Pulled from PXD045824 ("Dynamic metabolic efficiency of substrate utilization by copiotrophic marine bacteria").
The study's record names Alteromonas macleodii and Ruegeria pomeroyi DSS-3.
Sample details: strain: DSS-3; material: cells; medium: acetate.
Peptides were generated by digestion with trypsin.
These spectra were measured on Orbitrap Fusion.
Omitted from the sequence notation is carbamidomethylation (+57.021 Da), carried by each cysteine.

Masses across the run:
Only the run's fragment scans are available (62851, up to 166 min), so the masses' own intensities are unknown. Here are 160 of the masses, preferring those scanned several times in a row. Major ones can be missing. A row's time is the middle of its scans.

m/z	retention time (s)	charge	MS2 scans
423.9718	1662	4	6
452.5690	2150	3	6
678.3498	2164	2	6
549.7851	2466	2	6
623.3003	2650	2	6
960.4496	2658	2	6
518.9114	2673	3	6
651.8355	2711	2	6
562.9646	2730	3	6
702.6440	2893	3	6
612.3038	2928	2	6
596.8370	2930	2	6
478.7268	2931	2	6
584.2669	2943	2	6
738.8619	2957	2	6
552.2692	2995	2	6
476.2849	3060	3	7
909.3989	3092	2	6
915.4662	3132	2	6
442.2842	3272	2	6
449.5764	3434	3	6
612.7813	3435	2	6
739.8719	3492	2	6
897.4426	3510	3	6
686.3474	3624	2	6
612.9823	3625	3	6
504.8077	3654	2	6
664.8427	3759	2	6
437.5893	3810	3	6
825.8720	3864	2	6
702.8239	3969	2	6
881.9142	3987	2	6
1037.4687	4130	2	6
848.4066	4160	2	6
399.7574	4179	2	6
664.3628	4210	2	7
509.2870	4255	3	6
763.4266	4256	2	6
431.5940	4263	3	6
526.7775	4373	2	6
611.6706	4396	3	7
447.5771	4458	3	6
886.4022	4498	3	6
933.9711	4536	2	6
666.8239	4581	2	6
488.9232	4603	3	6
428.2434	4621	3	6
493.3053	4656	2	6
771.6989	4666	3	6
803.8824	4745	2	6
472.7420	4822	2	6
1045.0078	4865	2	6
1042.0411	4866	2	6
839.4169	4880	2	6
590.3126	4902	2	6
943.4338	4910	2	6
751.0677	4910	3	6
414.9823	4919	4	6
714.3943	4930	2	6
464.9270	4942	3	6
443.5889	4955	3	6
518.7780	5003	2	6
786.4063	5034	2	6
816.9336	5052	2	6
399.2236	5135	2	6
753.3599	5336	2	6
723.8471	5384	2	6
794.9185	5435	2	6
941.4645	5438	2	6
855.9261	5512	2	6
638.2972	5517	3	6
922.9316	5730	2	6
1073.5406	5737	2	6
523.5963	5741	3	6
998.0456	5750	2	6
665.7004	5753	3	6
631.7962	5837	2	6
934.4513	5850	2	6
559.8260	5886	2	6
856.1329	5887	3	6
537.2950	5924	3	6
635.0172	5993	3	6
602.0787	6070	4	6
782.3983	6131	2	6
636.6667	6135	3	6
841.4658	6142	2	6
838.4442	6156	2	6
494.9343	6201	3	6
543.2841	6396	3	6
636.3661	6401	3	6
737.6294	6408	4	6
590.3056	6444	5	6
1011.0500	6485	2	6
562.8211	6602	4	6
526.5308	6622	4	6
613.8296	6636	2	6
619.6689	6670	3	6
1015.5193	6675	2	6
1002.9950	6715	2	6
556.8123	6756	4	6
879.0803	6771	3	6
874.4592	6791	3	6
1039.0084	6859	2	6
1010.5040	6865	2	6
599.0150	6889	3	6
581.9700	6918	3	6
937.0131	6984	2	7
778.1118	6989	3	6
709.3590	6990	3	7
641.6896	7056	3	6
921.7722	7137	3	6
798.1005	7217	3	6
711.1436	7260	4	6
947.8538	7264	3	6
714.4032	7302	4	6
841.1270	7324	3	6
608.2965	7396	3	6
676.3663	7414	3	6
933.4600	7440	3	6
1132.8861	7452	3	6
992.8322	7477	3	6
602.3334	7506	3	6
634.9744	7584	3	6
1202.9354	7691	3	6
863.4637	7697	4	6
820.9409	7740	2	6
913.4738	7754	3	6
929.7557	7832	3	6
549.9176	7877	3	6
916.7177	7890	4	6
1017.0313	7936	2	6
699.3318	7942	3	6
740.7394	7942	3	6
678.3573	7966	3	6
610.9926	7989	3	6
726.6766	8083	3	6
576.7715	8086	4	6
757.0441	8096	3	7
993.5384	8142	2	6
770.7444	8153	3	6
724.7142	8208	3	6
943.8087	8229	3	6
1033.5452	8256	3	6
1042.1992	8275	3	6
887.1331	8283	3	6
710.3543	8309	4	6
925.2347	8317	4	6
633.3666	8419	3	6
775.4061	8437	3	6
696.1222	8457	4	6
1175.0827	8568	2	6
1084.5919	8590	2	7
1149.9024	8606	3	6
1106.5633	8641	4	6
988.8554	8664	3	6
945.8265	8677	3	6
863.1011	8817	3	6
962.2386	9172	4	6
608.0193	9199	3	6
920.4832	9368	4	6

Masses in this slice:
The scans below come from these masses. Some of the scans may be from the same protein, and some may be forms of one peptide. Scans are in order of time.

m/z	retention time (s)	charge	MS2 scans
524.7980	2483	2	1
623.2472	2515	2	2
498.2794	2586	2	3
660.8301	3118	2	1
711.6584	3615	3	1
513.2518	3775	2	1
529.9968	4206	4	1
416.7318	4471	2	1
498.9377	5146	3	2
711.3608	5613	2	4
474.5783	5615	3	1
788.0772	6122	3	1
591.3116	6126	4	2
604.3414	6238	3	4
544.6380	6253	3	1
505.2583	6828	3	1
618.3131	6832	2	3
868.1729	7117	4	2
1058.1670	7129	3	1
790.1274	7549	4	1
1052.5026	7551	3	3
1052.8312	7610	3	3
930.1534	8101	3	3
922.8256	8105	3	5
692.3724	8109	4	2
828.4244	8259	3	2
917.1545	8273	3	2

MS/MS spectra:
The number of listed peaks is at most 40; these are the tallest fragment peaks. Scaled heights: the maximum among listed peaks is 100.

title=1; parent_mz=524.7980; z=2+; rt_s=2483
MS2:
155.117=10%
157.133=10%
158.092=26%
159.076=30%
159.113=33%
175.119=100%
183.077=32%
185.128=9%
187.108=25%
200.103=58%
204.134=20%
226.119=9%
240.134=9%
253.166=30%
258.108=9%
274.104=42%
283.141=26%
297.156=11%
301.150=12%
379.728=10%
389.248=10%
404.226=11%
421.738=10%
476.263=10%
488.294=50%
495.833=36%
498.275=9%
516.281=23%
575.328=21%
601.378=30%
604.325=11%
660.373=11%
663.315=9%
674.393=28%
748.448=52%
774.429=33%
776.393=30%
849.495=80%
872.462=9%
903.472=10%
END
Fragment annotation: 175.119 (y1); 488.294 (y4); 601.378 (y5); 748.448 (y6); 849.495 (y7); 200.103 (b2); 301.150 (b3); 158.092 (y1-NH3); 183.077 (b2-NH3); 283.141 (b3-H2O); 516.281 (prec-NH3(2+))
Proposed peptide: AQTFLGQKR 0.99
From: DNA-directed RNA polymerase subunit beta (rpoB, Q5LMQ5)

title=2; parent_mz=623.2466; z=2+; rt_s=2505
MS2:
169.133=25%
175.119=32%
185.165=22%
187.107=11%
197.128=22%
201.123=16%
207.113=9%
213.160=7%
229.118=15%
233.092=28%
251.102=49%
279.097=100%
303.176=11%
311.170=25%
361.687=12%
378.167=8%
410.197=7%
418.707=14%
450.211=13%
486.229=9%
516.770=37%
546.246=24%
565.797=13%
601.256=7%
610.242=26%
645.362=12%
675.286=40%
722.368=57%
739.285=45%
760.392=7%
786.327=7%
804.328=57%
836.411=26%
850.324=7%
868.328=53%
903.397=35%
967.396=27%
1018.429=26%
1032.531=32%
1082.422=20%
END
Fragment annotation: 175.119 (y1); 303.176 (y2); 450.211 (y3); 610.242 (y4); 739.285 (y5); 868.328 (y6); 967.396 (y7); 1082.422 (y8); 279.097 (b2); 378.167 (b3); 546.246 (y4-CH4SO); 675.286 (y5-CH4SO); 804.328 (y6-CH4SO); 850.324 (y6-H2O); 903.397 (y7-CH4SO); 1018.429 (y8-CH4SO); 251.102 (a2)
Proposed peptide: YDVEECM[Oxidation]QR 0.99
From: DNA-directed RNA polymerase subunit beta (rpoB, Q5LMQ5)

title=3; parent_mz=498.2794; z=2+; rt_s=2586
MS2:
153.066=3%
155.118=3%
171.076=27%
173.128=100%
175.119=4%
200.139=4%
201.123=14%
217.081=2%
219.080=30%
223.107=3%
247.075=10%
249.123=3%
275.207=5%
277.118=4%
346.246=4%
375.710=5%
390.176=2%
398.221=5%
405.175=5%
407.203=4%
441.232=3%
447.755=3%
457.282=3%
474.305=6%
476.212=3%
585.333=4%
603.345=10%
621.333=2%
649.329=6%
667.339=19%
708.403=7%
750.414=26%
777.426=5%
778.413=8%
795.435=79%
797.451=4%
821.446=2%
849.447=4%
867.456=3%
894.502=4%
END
Fragment annotation: 708.403 (y5); 795.435 (y6); 398.221 (y6(2+)); 894.502 (y7); 447.755 (y7(2+)); 201.123 (b2); 849.447 (b7); 777.426 (y6-H2O); 778.413 (y6-NH3); 173.128 (a2); 821.446 (a7); 407.203 (int(SYR))
Proposed peptide: TVSYRLEK 0.99
From: DNA-directed RNA polymerase subunit beta (rpoB, Q5LMQ5)
Likely also present: DMFEQAKK (2+), giving 247.075 (b2); 275.207 (y2); 346.246 (y3); 474.305 (y4); 603.345 (y5); 750.414 (y6)

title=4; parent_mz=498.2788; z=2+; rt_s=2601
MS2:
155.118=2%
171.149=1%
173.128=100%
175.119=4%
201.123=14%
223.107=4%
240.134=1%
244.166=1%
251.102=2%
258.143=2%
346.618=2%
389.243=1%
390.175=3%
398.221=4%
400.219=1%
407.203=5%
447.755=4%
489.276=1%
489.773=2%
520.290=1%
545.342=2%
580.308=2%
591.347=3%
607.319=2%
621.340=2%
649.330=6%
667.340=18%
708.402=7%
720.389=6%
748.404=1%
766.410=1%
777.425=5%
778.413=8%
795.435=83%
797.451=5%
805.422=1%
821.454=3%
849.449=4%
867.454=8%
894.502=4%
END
Same precursor as scan 3 and at about the same time. Recurring here: that scan's b2, b7, y5, y6, y6(2+), y7 and y7(2+).
Fragment annotation: 389.243 (y3); 545.342 (y4); 708.402 (y5); 795.435 (y6); 398.221 (y6(2+)); 894.502 (y7); 447.755 (y7(2+)); 201.123 (b2); 607.319 (b5); 849.449 (b7); 258.143 (y2-H2O); 777.425 (y6-H2O); 778.413 (y6-NH3); 173.128 (a2); 821.454 (a7); 489.276 (prec-H2O(2+)); 223.107 (int(SY-CO)); 251.102 (int(SY)); 407.203 (int(SYR)); 520.290 (int(SYRL)); 489.773 (prec-H2O(2+) iso1)
Proposed peptide: TVSYRLEK 0.99
From: DNA-directed RNA polymerase subunit beta (rpoB, Q5LMQ5)

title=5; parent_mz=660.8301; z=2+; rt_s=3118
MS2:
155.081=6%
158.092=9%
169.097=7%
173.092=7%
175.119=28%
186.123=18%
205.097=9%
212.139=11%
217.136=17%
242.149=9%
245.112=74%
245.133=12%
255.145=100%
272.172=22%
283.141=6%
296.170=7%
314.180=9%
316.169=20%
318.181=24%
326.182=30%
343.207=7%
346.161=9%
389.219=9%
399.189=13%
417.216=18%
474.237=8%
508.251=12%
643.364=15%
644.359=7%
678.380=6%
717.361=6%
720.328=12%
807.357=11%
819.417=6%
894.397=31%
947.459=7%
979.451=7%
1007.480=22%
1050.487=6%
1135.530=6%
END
Fragment annotation: 175.119 (y1); 508.251 (y4); 720.328 (y6); 807.357 (y7); 894.397 (y8); 1007.480 (y9); 1135.530 (y10); 186.123 (b2); 314.180 (b3); 158.092 (y1-NH3); 169.097 (b2-NH3); 296.170 (b3-H2O)
Proposed peptide: GKQLSSPDFADR 0.99
From: Ribosomal RNA large subunit methyltransferase H (rlmH, Q5LX20)

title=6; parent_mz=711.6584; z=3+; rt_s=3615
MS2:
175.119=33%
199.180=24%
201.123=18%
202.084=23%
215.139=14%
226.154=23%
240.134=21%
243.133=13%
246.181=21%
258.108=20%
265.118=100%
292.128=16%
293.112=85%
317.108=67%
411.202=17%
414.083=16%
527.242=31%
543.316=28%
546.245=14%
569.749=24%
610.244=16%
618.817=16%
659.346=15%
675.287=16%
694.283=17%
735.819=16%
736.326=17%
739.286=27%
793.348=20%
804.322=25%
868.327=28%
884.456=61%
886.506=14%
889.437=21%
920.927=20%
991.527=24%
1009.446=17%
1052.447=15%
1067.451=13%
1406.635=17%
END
Compared with scan 2, the neutral mass is about 887.47 Da heavier. Shared peaks include that scan's y1, y4, y5 and y6.
Fragment annotation: 175.119 (y1); 610.244 (y4); 739.286 (y5); 868.327 (y6); 735.819 (y11(2+)); 920.927 (y14(2+)); 293.112 (b2); 546.245 (y4-CH4SO); 675.287 (y5-CH4SO); 1406.635 (y11-CH4SO); 265.118 (a2); 736.326 (y11(2+) iso1)
Proposed peptide: YELEKPKYDVEECM[Oxidation]QR 0.90
From: DNA-directed RNA polymerase subunit beta (rpoB, Q5LMQ5)

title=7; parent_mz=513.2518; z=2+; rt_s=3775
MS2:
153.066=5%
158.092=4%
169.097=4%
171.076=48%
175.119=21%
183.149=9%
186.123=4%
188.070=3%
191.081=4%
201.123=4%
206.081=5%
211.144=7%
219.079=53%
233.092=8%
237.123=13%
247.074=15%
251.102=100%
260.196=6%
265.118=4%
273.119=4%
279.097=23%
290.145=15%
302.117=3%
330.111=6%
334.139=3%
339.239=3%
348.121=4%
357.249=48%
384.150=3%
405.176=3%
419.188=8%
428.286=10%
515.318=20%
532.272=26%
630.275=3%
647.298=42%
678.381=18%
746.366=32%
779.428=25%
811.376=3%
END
Fragment annotation: 260.196 (y2); 357.249 (y3); 428.286 (y4); 515.318 (y5); 678.381 (y6); 779.428 (y7); 247.074 (b2); 348.121 (b3); 339.239 (y3-H2O); 330.111 (b3-H2O); 219.079 (a2)
Proposed peptide: DMTYSAPLK 0.99
From: DNA-directed RNA polymerase subunit beta (rpoB, Q5LMQ5)
Likely also present: DYVDIEDR (2+), giving 175.119 (y1); 279.097 (b2); 290.145 (y2); 419.188 (y3); 532.272 (y4); 647.298 (y5); 746.366 (y6)

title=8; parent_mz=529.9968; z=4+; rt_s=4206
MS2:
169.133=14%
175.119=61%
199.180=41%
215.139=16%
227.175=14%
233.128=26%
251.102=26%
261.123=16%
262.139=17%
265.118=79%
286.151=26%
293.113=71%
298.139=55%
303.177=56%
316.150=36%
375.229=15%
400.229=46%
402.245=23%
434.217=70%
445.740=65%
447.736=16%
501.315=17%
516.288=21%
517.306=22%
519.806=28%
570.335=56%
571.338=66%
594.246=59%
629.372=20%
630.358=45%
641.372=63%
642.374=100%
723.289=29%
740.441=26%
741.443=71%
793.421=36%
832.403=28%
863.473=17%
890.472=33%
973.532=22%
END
Against scan 6, the neutral mass is about 16.00 Da lighter. Shared peaks include that scan's b2 and y1. Moved by the same mass: scan 6's y4 to 594.246, y5 to 723.289.
Fragment annotation: 175.119 (y1); 303.177 (y2); 434.217 (y3); 594.246 (y4); 723.289 (y5); 293.113 (b2); 286.151 (y2-NH3); 265.118 (a2)
Proposed peptide: YELEKPKYDVEECMQR 0.90
From: DNA-directed RNA polymerase subunit beta (rpoB, Q5LMQ5)
Likely also present: GIPYEVGVAR (2+), giving 402.245 (y4); 501.315 (y5); 630.358 (y6); 793.421 (y7); 890.472 (y8)

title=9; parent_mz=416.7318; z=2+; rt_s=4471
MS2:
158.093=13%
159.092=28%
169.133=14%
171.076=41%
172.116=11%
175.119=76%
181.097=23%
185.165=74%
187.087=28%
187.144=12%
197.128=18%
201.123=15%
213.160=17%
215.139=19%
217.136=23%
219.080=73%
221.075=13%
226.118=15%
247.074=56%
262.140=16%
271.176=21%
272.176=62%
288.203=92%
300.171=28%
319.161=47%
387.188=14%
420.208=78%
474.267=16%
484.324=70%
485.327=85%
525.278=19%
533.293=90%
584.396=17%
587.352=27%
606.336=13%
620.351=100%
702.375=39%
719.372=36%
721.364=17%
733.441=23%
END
Fragment annotation: 262.140 (y2); 319.161 (y3); 420.208 (y4); 533.293 (y5); 719.372 (y6); 300.171 (b2); 272.176 (a2); 387.188 (int(LTGD)); 159.092 (Imm-W)
Proposed peptide: LWLTGDK 0.99
From: Strictosidine synthase family protein (SPO3026, Q5LP26)

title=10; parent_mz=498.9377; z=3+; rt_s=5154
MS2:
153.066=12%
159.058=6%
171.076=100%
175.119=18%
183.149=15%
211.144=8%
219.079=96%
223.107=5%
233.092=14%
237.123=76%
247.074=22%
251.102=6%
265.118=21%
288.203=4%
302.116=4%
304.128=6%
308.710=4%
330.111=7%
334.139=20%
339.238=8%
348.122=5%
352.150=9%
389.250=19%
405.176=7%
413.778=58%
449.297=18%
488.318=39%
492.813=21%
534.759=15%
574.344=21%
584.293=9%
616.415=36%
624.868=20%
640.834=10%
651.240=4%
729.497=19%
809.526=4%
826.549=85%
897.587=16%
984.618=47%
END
Against scan 7, this peptide measures about 469.30 Da heavier. Shared peaks include that scan's b2 and b3. Moved by the same mass: that scan's y2 to 729.497 (y6 here), y3 to 826.549 (y7 here), y4 to 897.587 (y8 here), y5 to 984.618 (y9 here).
Fragment annotation: 175.119 (y1); 288.203 (y2); 389.250 (y3); 488.318 (y4); 616.415 (y5); 308.710 (y5(2+)); 729.497 (y6); 826.549 (y7); 413.778 (y7(2+)); 897.587 (y8); 449.297 (y8(2+)); 984.618 (y9); 492.813 (y9(2+)); 574.344 (y10(2+)); 624.868 (y11(2+)); 247.074 (b2); 348.122 (b3); 809.526 (y7-NH3); 330.111 (b3-H2O); 651.240 (b6-H2O); 219.079 (a2); 183.149 (int(PL-CO)); 211.144 (int(PL)); 223.107 (int(YS-CO)); 233.092 (int(YS-H2O)); 237.123 (int(TY-CO)); 251.102 (int(YS)); 265.118 (int(TY)); 334.139 (int(TYS-H2O)); 339.238 (int(PLK)); 352.150 (int(TYS))
Proposed peptide: DMTYSAPLKVTLR 0.99
From: DNA-directed RNA polymerase subunit beta (rpoB, Q5LMQ5)

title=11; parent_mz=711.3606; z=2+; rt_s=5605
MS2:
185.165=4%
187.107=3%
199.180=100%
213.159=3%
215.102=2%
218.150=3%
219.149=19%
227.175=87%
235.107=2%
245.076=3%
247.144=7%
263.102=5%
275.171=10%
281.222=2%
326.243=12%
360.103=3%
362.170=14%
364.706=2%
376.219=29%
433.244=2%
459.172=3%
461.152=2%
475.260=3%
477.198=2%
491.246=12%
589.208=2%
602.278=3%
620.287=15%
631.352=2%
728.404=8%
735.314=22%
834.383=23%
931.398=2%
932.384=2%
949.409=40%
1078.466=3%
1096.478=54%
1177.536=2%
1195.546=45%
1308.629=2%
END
Fragment annotation: 218.150 (y2); 275.171 (y3); 376.219 (y4); 491.246 (y5); 620.287 (y6); 735.314 (y7); 834.383 (y8); 949.409 (y9); 1096.478 (y10); 1195.546 (y11); 1308.629 (y12); 227.175 (b2); 326.243 (b3); 602.278 (y6-H2O); 931.398 (y9-H2O); 932.384 (y9-NH3); 1078.466 (y10-H2O); 1177.536 (y11-H2O); 199.180 (a2); 185.165 (int(IV-CO)); 187.107 (int(DV-CO)); 213.159 (int(IV)); 215.102 (int(DV)); 219.149 (int(VF-CO)); 235.107 (int(FD-CO)); 245.076 (int(DE)); 247.144 (int(VF)); 263.102 (int(FD)); 360.103 (int(DED)); 362.170 (int(VFD)); 459.172 (int(DVDE)); 461.152 (int(DEDT)); 477.198 (int(FDVD))
Proposed peptide: LIVFDVDEDTGAK 0.99
From: DNA-directed RNA polymerase subunit beta (rpoB, Q5LMQ5)

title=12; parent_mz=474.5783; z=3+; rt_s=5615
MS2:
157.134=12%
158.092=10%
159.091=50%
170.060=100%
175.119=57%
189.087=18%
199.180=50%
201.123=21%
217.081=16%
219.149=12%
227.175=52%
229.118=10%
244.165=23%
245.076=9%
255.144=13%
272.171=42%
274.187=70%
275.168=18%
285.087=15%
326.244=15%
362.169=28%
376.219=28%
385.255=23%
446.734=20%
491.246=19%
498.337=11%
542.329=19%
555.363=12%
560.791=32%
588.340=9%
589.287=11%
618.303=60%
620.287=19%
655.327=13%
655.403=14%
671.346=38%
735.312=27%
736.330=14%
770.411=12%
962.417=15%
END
The same neutral mass as scan 11, at another charge and at about the same time. Shared peaks include scan 11's b2, b3, y3, y4, y5, y6 and y7.
Fragment annotation: 275.168 (y3); 376.219 (y4); 491.246 (y5); 620.287 (y6); 735.312 (y7); 227.175 (b2); 326.244 (b3); 588.340 (b5); 201.123 (y2-NH3); 199.180 (a2); 362.169 (int(VFD))
Proposed peptide: LIVFDVDEDTGAK 0.99
From: DNA-directed RNA polymerase subunit beta (rpoB, Q5LMQ5)

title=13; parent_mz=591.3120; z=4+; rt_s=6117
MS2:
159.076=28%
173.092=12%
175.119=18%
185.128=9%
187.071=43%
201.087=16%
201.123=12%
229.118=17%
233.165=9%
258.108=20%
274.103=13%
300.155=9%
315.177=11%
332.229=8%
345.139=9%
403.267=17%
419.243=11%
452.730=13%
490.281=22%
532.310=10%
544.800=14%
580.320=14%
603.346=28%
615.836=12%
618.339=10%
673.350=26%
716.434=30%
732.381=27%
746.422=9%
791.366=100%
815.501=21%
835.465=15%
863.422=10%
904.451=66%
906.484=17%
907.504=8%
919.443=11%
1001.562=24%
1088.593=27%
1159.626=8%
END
Fragment annotation: 332.229 (y3); 403.267 (y4); 532.310 (y5); 603.346 (y6); 716.434 (y7); 815.501 (y8); 1001.562 (y10); 1088.593 (y11); 544.800 (y11(2+)); 1159.626 (y12); 580.320 (y12(2+)); 615.836 (y13(2+)); 673.350 (y14(2+)); 159.076 (b2); 315.177 (b3); 791.366 (b7); 904.451 (b8); 452.730 (b8(2+)); 173.092 (int(AE-CO)); 185.128 (int(IA)); 187.071 (int(DA)); 201.087 (int(AE)); 201.123 (int(DL-CO)); 229.118 (int(DL)); 258.108 (int(DAA)); 274.103 (int(SGE)); 300.155 (int(IDA)); 345.139 (int(DAAS))
Proposed peptide: GTRPTYDLIDAASGEVIAEAGKK 0.99
From: DNA-directed RNA polymerase subunit beta (rpoB, Q5LMQ5)

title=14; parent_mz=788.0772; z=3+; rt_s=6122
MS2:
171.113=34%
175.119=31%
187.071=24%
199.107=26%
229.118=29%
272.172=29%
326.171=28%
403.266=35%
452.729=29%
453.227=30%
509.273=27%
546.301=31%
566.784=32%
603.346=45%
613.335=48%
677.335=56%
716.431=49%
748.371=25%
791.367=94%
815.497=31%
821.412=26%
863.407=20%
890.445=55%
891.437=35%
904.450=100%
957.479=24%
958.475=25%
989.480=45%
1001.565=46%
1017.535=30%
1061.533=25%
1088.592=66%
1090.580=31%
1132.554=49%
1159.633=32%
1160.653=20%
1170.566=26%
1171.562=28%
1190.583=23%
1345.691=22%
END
Same neutral mass as scan 13, at another charge and at about the same time. Shared peaks include that scan's b8(2+), y4, y6, y7, y8, y10, y11 and y12.
Fragment annotation: 403.266 (y4); 603.346 (y6); 716.431 (y7); 815.497 (y8); 1001.565 (y10); 1088.592 (y11); 1159.633 (y12); 1345.691 (y14); 791.367 (b7); 904.450 (b8); 452.729 (b8(2+)); 1017.535 (b9); 509.273 (b9(2+)); 1132.554 (b10); 566.784 (b10(2+)); 171.113 (int(PT-CO)); 187.071 (int(DA)); 199.107 (int(PT)); 229.118 (int(DL)); 453.227 (b8(2+) iso1)
Proposed peptide: GTRPTYDLIDAASGEVIAEAGKK 0.99
From: DNA-directed RNA polymerase subunit beta (rpoB, Q5LMQ5)

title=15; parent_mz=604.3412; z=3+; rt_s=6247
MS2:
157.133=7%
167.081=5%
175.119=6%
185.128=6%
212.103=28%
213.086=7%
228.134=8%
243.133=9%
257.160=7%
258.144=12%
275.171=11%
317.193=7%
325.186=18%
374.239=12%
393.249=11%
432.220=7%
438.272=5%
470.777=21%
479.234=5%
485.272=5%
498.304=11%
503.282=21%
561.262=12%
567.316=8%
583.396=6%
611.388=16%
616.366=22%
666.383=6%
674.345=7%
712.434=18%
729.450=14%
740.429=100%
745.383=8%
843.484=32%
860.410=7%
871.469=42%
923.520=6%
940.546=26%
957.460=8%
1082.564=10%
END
Fragment annotation: 275.171 (y2); 374.239 (y3); 503.282 (y4); 616.366 (y5); 729.450 (y6); 940.546 (y8); 470.777 (y8(2+)); 498.304 (b4); 611.388 (b5); 740.429 (b6); 871.469 (b7); 1082.564 (b9); 257.160 (y2-H2O); 258.144 (y2-NH3); 485.272 (y4-H2O); 923.520 (y8-NH3); 583.396 (a5); 712.434 (a6); 212.103 (int(PN)); 228.134 (int(NL)); 243.133 (int(LE)); 325.186 (int(PNL)); 438.272 (int(PNLI)); 567.316 (int(PNLIE)); 666.383 (int(PNLIEV))
Proposed peptide: IREVLEMPNLIEVQK 0.99
From: DNA-directed RNA polymerase subunit beta (rpoB, Q5LMQ5)

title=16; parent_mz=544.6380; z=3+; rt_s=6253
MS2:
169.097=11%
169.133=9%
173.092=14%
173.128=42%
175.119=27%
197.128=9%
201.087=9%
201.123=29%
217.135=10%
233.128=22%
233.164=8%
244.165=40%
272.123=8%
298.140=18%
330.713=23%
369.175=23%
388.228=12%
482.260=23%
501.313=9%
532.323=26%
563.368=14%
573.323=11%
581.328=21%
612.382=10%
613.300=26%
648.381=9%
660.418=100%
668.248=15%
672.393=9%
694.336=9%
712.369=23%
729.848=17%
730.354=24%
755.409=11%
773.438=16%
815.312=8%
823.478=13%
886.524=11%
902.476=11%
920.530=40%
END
Fragment annotation: 563.368 (y4); 660.418 (y5); 330.713 (y5(2+)); 823.478 (y6); 920.530 (y7); 197.128 (b2); 581.328 (b6); 712.369 (b7); 169.133 (a2); 272.123 (int(AEA)); 298.140 (int(PAE)); 369.175 (int(PAEA)); 482.260 (int(PAEAL)); 613.300 (int(PAEALM))
Proposed peptide: VPAEALMPYPFLRK 0.90
From: Strictosidine synthase family protein (SPO3026, Q5LP26)
Likely also present: SLLTVLTDPK (2+), giving 201.123 (b2); 244.165 (y2); 573.323 (y5); 672.393 (y6); 773.438 (y7); 886.524 (y8)

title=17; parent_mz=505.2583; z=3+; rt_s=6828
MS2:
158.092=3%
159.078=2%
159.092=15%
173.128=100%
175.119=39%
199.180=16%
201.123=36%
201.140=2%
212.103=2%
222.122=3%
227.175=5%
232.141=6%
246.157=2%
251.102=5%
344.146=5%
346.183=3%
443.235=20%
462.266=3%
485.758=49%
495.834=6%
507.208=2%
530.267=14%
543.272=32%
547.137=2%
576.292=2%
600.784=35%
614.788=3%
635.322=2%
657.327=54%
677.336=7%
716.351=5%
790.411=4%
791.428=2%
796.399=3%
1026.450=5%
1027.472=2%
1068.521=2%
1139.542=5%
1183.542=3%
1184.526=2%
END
Fragment annotation: 175.119 (y1); 485.758 (y7(2+)); 543.272 (y8(2+)); 600.784 (y9(2+)); 657.327 (y10(2+)); 201.123 (b2); 158.092 (y1-NH3); 576.292 (y4-NH3); 677.336 (y5-NH3); 1183.542 (y9-NH3); 173.128 (a2); 199.180 (int(LI-CO)); 227.175 (int(LI)); 344.146 (int(IDD)); 507.208 (int(IDDY))
Proposed peptide: SLIDDYLTRFDR 0.90
From: Ribosomal RNA large subunit methyltransferase H (rlmH, Q5LX20)

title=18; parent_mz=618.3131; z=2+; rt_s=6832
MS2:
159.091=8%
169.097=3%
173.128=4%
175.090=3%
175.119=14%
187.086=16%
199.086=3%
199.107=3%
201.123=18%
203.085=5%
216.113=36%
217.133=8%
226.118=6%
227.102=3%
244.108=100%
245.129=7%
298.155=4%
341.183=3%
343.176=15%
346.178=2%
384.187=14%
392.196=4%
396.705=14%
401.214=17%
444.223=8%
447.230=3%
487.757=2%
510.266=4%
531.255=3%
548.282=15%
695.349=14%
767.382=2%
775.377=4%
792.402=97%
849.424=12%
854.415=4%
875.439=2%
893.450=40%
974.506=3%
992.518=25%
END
Fragment annotation: 175.119 (y1); 401.214 (y3); 548.282 (y4); 695.349 (y5); 792.402 (y6); 396.705 (y6(2+)); 893.450 (y7); 447.230 (y7(2+)); 992.518 (y8); 244.108 (b2); 343.176 (b3); 444.223 (b4); 384.187 (y3-NH3); 531.255 (y4-NH3); 775.377 (y6-NH3); 875.439 (y7-H2O); 974.506 (y8-H2O); 487.757 (y8-H2O(2+)); 216.113 (a2); 173.128 (int(VT-CO)); 199.107 (int(TP)); 201.123 (int(VT)); 217.133 (int(PF-CO)); 227.102 (int(PE)); 245.129 (int(PF)); 346.178 (int(TPF)); 392.196 (int(PFF)); 159.091 (Imm-W)
Proposed peptide: GWVTPFFPER 0.99
From: DNA-directed RNA polymerase subunit beta (rpoB, Q5LMQ5)

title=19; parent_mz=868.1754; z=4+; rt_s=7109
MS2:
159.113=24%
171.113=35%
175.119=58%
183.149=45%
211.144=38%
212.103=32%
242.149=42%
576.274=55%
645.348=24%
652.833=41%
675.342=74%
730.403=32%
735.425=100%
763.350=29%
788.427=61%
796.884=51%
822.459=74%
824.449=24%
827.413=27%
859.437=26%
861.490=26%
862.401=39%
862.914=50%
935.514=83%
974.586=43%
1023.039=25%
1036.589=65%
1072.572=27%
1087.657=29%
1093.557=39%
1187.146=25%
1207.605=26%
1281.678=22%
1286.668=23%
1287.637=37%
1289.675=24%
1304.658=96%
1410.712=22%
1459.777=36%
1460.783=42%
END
Fragment annotation: 175.119 (y1); 576.274 (y5); 675.342 (y6); 788.427 (y7); 1093.557 (y10); 1207.605 (y11); 1304.658 (y12); 652.833 (y12(2+)); 1289.675 (b11); 796.884 (b14(2+)); 862.401 (b15(2+)); 1287.637 (y12-NH3); 159.113 (a2); 183.149 (int(PL-CO)); 211.144 (int(PL)); 212.103 (int(PN))
Proposed peptide: SVKDIKEQDVFMGDMPLMTPNGTFIVNGTER 0.90
From: DNA-directed RNA polymerase subunit beta (rpoB, Q5LMQ5)
Likely also present: AVALGAQHILLGDAEIVAAGGQENMTLSPHAAALR (4+), giving 171.113 (b2); 242.149 (b3); 735.425 (y7); 822.459 (y8); 861.490 (b9); 1036.589 (y10); 1087.657 (b11); 1281.678 (y12); 1410.712 (y13)

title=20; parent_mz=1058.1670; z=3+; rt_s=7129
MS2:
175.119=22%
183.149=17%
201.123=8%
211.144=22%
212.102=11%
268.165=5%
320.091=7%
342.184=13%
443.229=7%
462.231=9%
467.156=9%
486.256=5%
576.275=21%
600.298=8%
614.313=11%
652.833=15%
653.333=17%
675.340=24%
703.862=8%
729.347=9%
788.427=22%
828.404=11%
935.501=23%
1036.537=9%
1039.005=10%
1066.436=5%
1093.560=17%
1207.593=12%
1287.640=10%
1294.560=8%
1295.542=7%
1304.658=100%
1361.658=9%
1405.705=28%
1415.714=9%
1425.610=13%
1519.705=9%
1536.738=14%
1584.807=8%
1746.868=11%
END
Fragment annotation: 175.119 (y1); 462.231 (y4); 576.275 (y5); 675.340 (y6); 788.427 (y7); 935.501 (y8); 1036.537 (y9); 1093.560 (y10); 1207.593 (y11); 1304.658 (y12); 652.833 (y12(2+)); 1405.705 (y13); 1536.738 (y14); 1746.868 (y16); 486.256 (b4); 614.313 (b5); 729.347 (b6); 828.404 (b7); 1294.560 (b11); 1425.610 (b12); 1287.640 (y12-NH3); 1519.705 (y14-NH3); 201.123 (a2); 183.149 (int(PL-CO)); 211.144 (int(PL)); 212.102 (int(PN)); 320.091 (int(M[Oxidation]GD)); 342.184 (int(MPL)); 443.229 (int(PLMT)); 467.156 (int(FM[Oxidation]GD)); 653.333 (y12(2+) iso1)
Proposed peptide: DIKEQDVFM[Oxidation]GDMPLMTPNGTFIVNGTER picked at isotope +1 0.95
From: DNA-directed RNA polymerase subunit beta (rpoB, Q5LMQ5)

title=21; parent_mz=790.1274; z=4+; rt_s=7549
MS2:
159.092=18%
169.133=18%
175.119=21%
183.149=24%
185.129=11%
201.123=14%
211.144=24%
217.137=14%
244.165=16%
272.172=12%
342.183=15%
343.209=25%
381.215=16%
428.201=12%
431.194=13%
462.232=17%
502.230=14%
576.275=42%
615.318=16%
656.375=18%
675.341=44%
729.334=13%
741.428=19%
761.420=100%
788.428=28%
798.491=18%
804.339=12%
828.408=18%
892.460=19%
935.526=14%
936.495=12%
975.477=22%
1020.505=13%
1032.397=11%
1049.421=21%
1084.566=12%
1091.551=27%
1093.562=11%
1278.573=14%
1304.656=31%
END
Fragment annotation: 175.119 (y1); 462.232 (y4); 576.275 (y5); 675.341 (y6); 788.428 (y7); 1093.562 (y10); 1304.656 (y12); 729.334 (b6); 828.408 (b7); 975.477 (b8); 1278.573 (b11); 201.123 (a2); 342.183 (int(MPL))
Proposed peptide: DIKEQDVFMGDMPLMTPNGTFIVNGTER picked at isotope +2 0.90
From: DNA-directed RNA polymerase subunit beta (rpoB, Q5LMQ5)

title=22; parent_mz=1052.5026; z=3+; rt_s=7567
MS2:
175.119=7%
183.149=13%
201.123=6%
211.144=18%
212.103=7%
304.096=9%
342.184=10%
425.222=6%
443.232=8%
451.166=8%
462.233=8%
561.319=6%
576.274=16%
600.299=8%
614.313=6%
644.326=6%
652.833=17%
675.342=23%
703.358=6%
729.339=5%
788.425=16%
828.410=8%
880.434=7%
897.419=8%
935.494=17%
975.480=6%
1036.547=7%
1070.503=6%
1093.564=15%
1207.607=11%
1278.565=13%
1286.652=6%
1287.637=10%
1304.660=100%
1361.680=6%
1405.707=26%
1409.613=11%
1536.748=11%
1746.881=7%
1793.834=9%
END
Against scan 19, this peptide measures about 314.19 Da lighter. The peaks in common include that scan's y1, y5, y6, y7, y10, y11, y12 and y12(2+). Shifted by that mass: that scan's b11 to 975.480 (b8 here).
Fragment annotation: 175.119 (y1); 462.233 (y4); 576.274 (y5); 675.342 (y6); 788.425 (y7); 935.494 (y8); 1036.547 (y9); 1093.564 (y10); 1207.607 (y11); 1304.660 (y12); 652.833 (y12(2+)); 1405.707 (y13); 703.358 (y13(2+)); 1536.748 (y14); 1746.881 (y16); 614.313 (b5); 729.339 (b6); 828.410 (b7); 975.480 (b8); 1278.565 (b11); 1409.613 (b12); 1286.652 (y12-H2O); 1287.637 (y12-NH3); 644.326 (y12-NH3(2+)); 201.123 (a2); 183.149 (int(PL-CO)); 211.144 (int(PL)); 212.103 (int(PN)); 304.096 (int(MGD)); 342.184 (int(MPL)); 443.232 (int(PLMT)); 451.166 (int(FMGD))
Proposed peptide: DIKEQDVFMGDMPLMTPNGTFIVNGTER 0.99
From: DNA-directed RNA polymerase subunit beta (rpoB, Q5LMQ5)

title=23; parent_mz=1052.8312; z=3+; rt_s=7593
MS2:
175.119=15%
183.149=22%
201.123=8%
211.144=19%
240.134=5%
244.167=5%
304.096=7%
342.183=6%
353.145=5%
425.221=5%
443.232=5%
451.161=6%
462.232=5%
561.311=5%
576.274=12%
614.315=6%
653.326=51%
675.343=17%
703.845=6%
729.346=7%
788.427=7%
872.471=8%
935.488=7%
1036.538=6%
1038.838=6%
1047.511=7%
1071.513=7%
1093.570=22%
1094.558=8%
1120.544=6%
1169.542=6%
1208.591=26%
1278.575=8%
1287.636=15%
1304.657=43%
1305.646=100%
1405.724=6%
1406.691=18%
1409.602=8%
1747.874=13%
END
Against scan 22, the neutral mass is about 0.99 Da heavier. Shared peaks include that scan's y1, y4, y5, y6, y7, y8, y9 and y10. Moved by the same mass, divided by the ion's charge: scan 22's y11 to 1208.591, y12 to 1305.646, y12(2+) to 653.326, y13 to 1406.691, y13(2+) to 703.845.
Fragment annotation: 175.119 (y1); 462.232 (y4); 576.274 (y5); 675.343 (y6); 788.427 (y7); 935.488 (y8); 1036.538 (y9); 1093.570 (y10); 1208.591 (y11); 1305.646 (y12); 653.326 (y12(2+)); 1406.691 (y13); 703.845 (y13(2+)); 1747.874 (y16); 614.315 (b5); 729.346 (b6); 1278.575 (b11); 1409.602 (b12); 1287.636 (y12-H2O); 201.123 (a2); 183.149 (int(PL-CO)); 211.144 (int(PL)); 304.096 (int(MGD)); 342.183 (int(MPL)); 443.232 (int(PLMT))
Proposed peptide: DIKEQDVFMGDMPLMTPN[Deamidated]GTFIVNGTER 0.98
From: DNA-directed RNA polymerase subunit beta (rpoB, Q5LMQ5)

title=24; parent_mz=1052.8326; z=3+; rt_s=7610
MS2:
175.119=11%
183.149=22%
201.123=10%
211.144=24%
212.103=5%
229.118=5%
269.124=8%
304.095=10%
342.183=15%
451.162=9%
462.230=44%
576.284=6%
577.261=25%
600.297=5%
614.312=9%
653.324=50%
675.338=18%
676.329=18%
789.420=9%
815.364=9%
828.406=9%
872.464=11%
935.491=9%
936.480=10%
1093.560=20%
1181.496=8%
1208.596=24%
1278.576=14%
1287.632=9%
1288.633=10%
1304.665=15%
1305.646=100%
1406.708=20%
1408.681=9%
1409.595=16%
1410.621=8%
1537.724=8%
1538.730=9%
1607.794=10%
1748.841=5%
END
The same precursor as scan 23 and at about the same time. A modification may sit on another residue here, which would move the fragments between the two sites. The peaks in common include scan 23's b11, b12, y1, y4, y11, y12, y12(2+) and y13.
Fragment annotation: 175.119 (y1); 462.230 (y4); 577.261 (y5); 676.329 (y6); 789.420 (y7); 936.480 (y8); 1208.596 (y11); 1305.646 (y12); 653.324 (y12(2+)); 1406.708 (y13); 1537.724 (y14); 229.118 (b2); 614.312 (b5); 828.406 (b7); 1278.576 (b11); 1409.595 (b12); 1287.632 (y12-H2O); 1288.633 (y12-NH3); 201.123 (a2); 183.149 (int(PL-CO)); 211.144 (int(PL)); 212.103 (int(PN)); 269.124 (int(PNG)); 304.095 (int(MGD)); 342.183 (int(MPL)); 451.162 (int(FMGD)); 1538.730 (y14 iso1)
Proposed peptide: DIKEQDVFMGDMPLMTPNGTFIVN[Deamidated]GTER 0.95; else DIKEQDVFMGDMPLMTPN[Deamidated]GTFIVNGTER 0.05
From: DNA-directed RNA polymerase subunit beta (rpoB, Q5LMQ5)

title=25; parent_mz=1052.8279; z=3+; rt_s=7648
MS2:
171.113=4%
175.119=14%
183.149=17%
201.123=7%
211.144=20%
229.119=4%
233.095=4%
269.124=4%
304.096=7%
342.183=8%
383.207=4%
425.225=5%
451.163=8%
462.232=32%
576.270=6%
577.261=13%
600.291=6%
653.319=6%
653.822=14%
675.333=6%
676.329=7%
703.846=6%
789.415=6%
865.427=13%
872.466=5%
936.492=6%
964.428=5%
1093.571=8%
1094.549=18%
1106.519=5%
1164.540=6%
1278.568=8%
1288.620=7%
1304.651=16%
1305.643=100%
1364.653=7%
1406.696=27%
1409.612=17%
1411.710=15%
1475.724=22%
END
The same precursor as scan 23. A modification may sit on another residue here, which would move the fragments between the two sites. The peaks in common include scan 23's b11, b12, y1, y4, y12, y12(2+), y13 and y13(2+).
Fragment annotation: 175.119 (y1); 462.232 (y4); 577.261 (y5); 676.329 (y6); 789.415 (y7); 936.492 (y8); 1094.549 (y10); 1305.643 (y12); 653.319 (y12(2+)); 1406.696 (y13); 703.846 (y13(2+)); 229.119 (b2); 1106.519 (b9); 1278.568 (b11); 1409.612 (b12); 1288.620 (y12-NH3); 865.427 (y16-H2O(2+)); 201.123 (a2); 183.149 (int(PL-CO)); 211.144 (int(PL)); 233.095 (int(MT)); 269.124 (int(PNG)); 304.096 (int(MGD)); 342.183 (int(MPL)); 451.163 (int(FMGD))
Proposed peptide: DIKEQDVFMGDMPLMTPNGTFIVN[Deamidated]GTER 0.90
From: DNA-directed RNA polymerase subunit beta (rpoB, Q5LMQ5)

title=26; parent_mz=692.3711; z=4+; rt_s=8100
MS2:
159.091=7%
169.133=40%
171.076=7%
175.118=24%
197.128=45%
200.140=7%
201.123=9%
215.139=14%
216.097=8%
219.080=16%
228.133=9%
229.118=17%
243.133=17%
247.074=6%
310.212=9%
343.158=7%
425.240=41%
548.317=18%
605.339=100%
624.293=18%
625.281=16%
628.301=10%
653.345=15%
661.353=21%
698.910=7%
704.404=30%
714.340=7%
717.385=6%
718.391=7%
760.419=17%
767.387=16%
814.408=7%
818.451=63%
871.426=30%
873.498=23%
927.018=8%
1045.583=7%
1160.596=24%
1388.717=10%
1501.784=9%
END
Fragment annotation: 175.118 (y1); 548.317 (y4); 605.339 (y5); 704.404 (y6); 818.451 (y7); 1045.583 (y9); 1160.596 (y10); 1388.717 (y12); 1501.784 (y13); 243.133 (b2); 624.293 (b6-H2O); 625.281 (b6-NH3); 215.139 (a2); 169.133 (int(PV-CO)); 197.128 (int(PV)); 200.140 (int(NI-CO)); 201.123 (int(VT)); 216.097 (int(TN)); 228.133 (int(NI)); 229.118 (int(ID)); 310.212 (int(IPV)); 343.158 (int(IDN)); 425.240 (int(PVLD)); 653.345 (int(PVLDID))
Proposed peptide: ELIDNGVTNIPVLDIDNINVGPYIR 0.90
From: DNA-directed RNA polymerase subunit beta (rpoB, Q5LMQ5)

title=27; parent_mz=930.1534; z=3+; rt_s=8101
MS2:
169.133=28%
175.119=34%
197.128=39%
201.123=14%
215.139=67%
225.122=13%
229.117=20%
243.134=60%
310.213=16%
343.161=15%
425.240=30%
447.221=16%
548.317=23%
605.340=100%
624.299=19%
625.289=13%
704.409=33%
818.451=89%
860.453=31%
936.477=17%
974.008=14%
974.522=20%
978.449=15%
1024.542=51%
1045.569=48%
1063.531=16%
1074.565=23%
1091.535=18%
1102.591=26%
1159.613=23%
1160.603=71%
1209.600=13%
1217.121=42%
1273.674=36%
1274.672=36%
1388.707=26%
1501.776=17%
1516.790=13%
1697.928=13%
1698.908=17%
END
Fragment annotation: nothing assigned
Proposed peptide: no confident match

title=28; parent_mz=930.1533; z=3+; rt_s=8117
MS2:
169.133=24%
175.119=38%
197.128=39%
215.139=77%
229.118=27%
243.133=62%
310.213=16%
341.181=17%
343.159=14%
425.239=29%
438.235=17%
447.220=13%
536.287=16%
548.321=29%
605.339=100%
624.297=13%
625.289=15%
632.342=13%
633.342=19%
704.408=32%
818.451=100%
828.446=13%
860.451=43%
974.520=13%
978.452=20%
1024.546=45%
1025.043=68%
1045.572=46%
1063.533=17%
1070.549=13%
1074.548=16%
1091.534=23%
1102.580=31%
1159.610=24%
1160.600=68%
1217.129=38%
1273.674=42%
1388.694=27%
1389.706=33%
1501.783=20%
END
Fragment annotation: nothing assigned
Proposed peptide: unassigned

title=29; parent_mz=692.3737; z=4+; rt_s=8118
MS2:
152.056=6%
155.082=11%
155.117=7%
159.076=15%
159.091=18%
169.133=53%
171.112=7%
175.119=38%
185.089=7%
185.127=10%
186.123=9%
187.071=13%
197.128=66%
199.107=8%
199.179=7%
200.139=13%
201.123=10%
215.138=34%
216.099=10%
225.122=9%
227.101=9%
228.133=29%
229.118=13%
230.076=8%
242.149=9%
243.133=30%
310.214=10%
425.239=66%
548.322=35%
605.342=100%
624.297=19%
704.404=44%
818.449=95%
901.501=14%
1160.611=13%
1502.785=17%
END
Same precursor as scan 26 and at about the same time. Shared peaks include that scan's b2, y1, y4, y5, y6, y7 and y10.
Fragment annotation: 175.119 (y1); 548.322 (y4); 605.342 (y5); 704.404 (y6); 818.449 (y7); 1160.611 (y10); 243.133 (b2); 225.122 (b2-H2O); 624.297 (b6-H2O); 215.138 (a2); 155.082 (int(GP)); 169.133 (int(PV-CO)); 197.128 (int(PV)); 200.139 (int(NI-CO)); 201.123 (int(VT)); 216.099 (int(TN)); 228.133 (int(NI)); 229.118 (int(ID)); 230.076 (int(DN)); 310.214 (int(IPV)); 425.239 (int(PVLD))
Proposed peptide: ELIDNGVTNIPVLDIDNINVGPYIR 0.90
From: DNA-directed RNA polymerase subunit beta (rpoB, Q5LMQ5)

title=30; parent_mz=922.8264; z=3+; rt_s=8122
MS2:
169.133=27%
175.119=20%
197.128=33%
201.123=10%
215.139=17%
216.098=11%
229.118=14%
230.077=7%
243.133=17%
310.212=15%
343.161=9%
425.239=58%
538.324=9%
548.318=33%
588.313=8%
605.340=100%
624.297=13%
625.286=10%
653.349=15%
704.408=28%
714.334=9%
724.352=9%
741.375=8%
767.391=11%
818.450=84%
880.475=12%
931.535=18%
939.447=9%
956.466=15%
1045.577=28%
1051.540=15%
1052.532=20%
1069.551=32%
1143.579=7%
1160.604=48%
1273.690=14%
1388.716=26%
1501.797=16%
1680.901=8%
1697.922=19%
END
The same neutral mass as scan 26, at another charge and at about the same time. The peaks in common include scan 26's y4, y5, y6, y7, y9, y10, y12 and y13.
Fragment annotation: 175.119 (y1); 548.318 (y4); 605.340 (y5); 704.408 (y6); 818.450 (y7); 931.535 (y8); 1045.577 (y9); 1160.604 (y10); 1273.690 (y11); 1388.716 (y12); 1501.797 (y13); 1697.922 (y15); 243.133 (b2); 741.375 (b7); 956.466 (b9); 1069.551 (b10); 588.313 (y5-NH3); 1143.579 (y10-NH3); 1680.901 (y15-NH3); 624.297 (b6-H2O); 625.286 (b6-NH3); 724.352 (b7-NH3); 939.447 (b9-NH3); 1051.540 (b10-H2O); 1052.532 (b10-NH3); 215.139 (a2); 169.133 (int(PV-CO)); 197.128 (int(PV)); 201.123 (int(VT)); 216.098 (int(TN)); 229.118 (int(ID)); 230.077 (int(DN)); 310.212 (int(IPV)); 343.161 (int(IDN)); 425.239 (int(PVLD)); 538.324 (int(PVLDI)); 653.349 (int(PVLDID))
Proposed peptide: ELIDNGVTNIPVLDIDNINVGPYIR 0.99
From: DNA-directed RNA polymerase subunit beta (rpoB, Q5LMQ5)

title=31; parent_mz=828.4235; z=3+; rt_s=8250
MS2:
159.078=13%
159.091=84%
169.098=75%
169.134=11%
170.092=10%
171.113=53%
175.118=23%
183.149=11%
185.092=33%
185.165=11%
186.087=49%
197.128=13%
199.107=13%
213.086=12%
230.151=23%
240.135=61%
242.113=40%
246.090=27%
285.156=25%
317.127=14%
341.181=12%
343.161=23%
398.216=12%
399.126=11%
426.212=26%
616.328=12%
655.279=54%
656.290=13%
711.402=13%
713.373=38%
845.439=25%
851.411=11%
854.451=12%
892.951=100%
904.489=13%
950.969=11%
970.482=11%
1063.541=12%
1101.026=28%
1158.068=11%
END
Fragment annotation: nothing assigned
Proposed peptide: no confident match

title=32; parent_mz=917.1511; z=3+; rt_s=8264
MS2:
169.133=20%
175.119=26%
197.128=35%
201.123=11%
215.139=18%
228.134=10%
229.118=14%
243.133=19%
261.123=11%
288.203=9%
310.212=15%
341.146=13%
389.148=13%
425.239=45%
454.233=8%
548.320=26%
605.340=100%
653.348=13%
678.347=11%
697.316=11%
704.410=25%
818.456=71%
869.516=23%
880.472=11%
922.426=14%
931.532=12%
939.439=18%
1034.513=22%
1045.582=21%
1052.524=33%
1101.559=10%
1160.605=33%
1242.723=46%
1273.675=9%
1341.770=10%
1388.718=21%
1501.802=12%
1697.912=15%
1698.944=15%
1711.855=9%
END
Fragment annotation: 175.119 (y1); 288.203 (y2); 548.320 (y4); 605.340 (y5); 704.410 (y6); 818.456 (y7); 931.532 (y8); 1045.582 (y9); 1160.605 (y10); 1273.675 (y11); 1388.718 (y12); 1501.802 (y13); 1697.912 (y15); 243.133 (b2); 939.439 (b9); 1052.524 (b10); 922.426 (b9-NH3); 1034.513 (b10-H2O); 215.139 (a2); 169.133 (int(PV-CO)); 197.128 (int(PV)); 201.123 (int(VT)); 228.134 (int(NI)); 229.118 (int(ID)); 261.123 (int(PY)); 310.212 (int(IPV)); 425.239 (int(PVLD)); 653.348 (int(PVLDID))
Proposed peptide: ELIDN[Ammonia-loss]GVTNIPVLDIDNINVGPYIR 0.35; else ELIDNGVTN[Ammonia-loss]IPVLDIDNINVGPYIR 0.35
From: DNA-directed RNA polymerase subunit beta (rpoB, Q5LMQ5), if the peptide is right

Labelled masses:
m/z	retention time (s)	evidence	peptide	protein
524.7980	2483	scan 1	AQTFLGQKR	rpoB
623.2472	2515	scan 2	YDVEECM[Oxidation]QR	rpoB
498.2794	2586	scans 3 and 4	TVSYRLEK	rpoB
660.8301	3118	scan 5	GKQLSSPDFADR	rlmH
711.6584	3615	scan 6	YELEKPKYDVEECM[Oxidation]QR	rpoB
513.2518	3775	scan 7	DMTYSAPLK	rpoB
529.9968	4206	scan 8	YELEKPKYDVEECMQR	rpoB
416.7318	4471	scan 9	LWLTGDK	Strictosidine synthase family protein (Q5LP26)
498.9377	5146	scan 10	DMTYSAPLKVTLR	rpoB
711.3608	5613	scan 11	LIVFDVDEDTGAK	rpoB
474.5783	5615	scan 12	LIVFDVDEDTGAK	rpoB
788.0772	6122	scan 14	GTRPTYDLIDAASGEVIAEAGKK	rpoB
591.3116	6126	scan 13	GTRPTYDLIDAASGEVIAEAGKK	rpoB
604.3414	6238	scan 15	IREVLEMPNLIEVQK	rpoB
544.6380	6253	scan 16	VPAEALMPYPFLRK	Strictosidine synthase family protein (Q5LP26)
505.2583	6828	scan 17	SLIDDYLTRFDR	rlmH
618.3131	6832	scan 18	GWVTPFFPER	rpoB
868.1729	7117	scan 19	SVKDIKEQDVFMGDMPLMTPNGTFIVNGTER	rpoB
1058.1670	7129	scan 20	DIKEQDVFM[Oxidation]GDMPLMTPNGTFIVNGTER picked at isotope +1	rpoB
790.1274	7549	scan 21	DIKEQDVFMGDMPLMTPNGTFIVNGTER picked at isotope +2	rpoB
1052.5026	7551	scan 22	DIKEQDVFMGDMPLMTPNGTFIVNGTER	rpoB
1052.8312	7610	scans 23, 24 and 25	DIKEQDVFMGDMPLMTPN[Deamidated]GTFIVNGTER	rpoB
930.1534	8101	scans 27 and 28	unlabelled	-
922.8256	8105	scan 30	ELIDNGVTNIPVLDIDNINVGPYIR	rpoB
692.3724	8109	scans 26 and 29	ELIDNGVTNIPVLDIDNINVGPYIR	rpoB
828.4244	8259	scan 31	unlabelled	-
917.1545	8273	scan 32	ELIDN[Ammonia-loss]GVTNIPVLDIDNINVGPYIR (only a guess)	rpoB, if the peptide is right

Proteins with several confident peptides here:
- Scans 1, 2, 3, 4, 6, 7, 8, 10, 11, 12, 13, 14, 15, 18, 19, 20, 21, 22, 23, 24, 25, 26, 29 and 30: 13 peptides of DNA-directed RNA polymerase subunit beta (rpoB, Q5LMQ5). These scans cover residues 2-10, 18-32, 77-149, 233-240, 243-252, 255-277 and 344-368 of its 1378 residues. Scan 32 may belong here too.
- Scans 5 and 17: 2 peptides of Ribosomal RNA large subunit methyltransferase H (rlmH, Q5LX20). These scans cover residues 18-29 and 76-87 of its 156 residues.
- Scans 9 and 16: 2 peptides of Strictosidine synthase family protein (SPO3026, Q5LP26). These scans cover residues 266-272 and 307-320 of its 391 residues.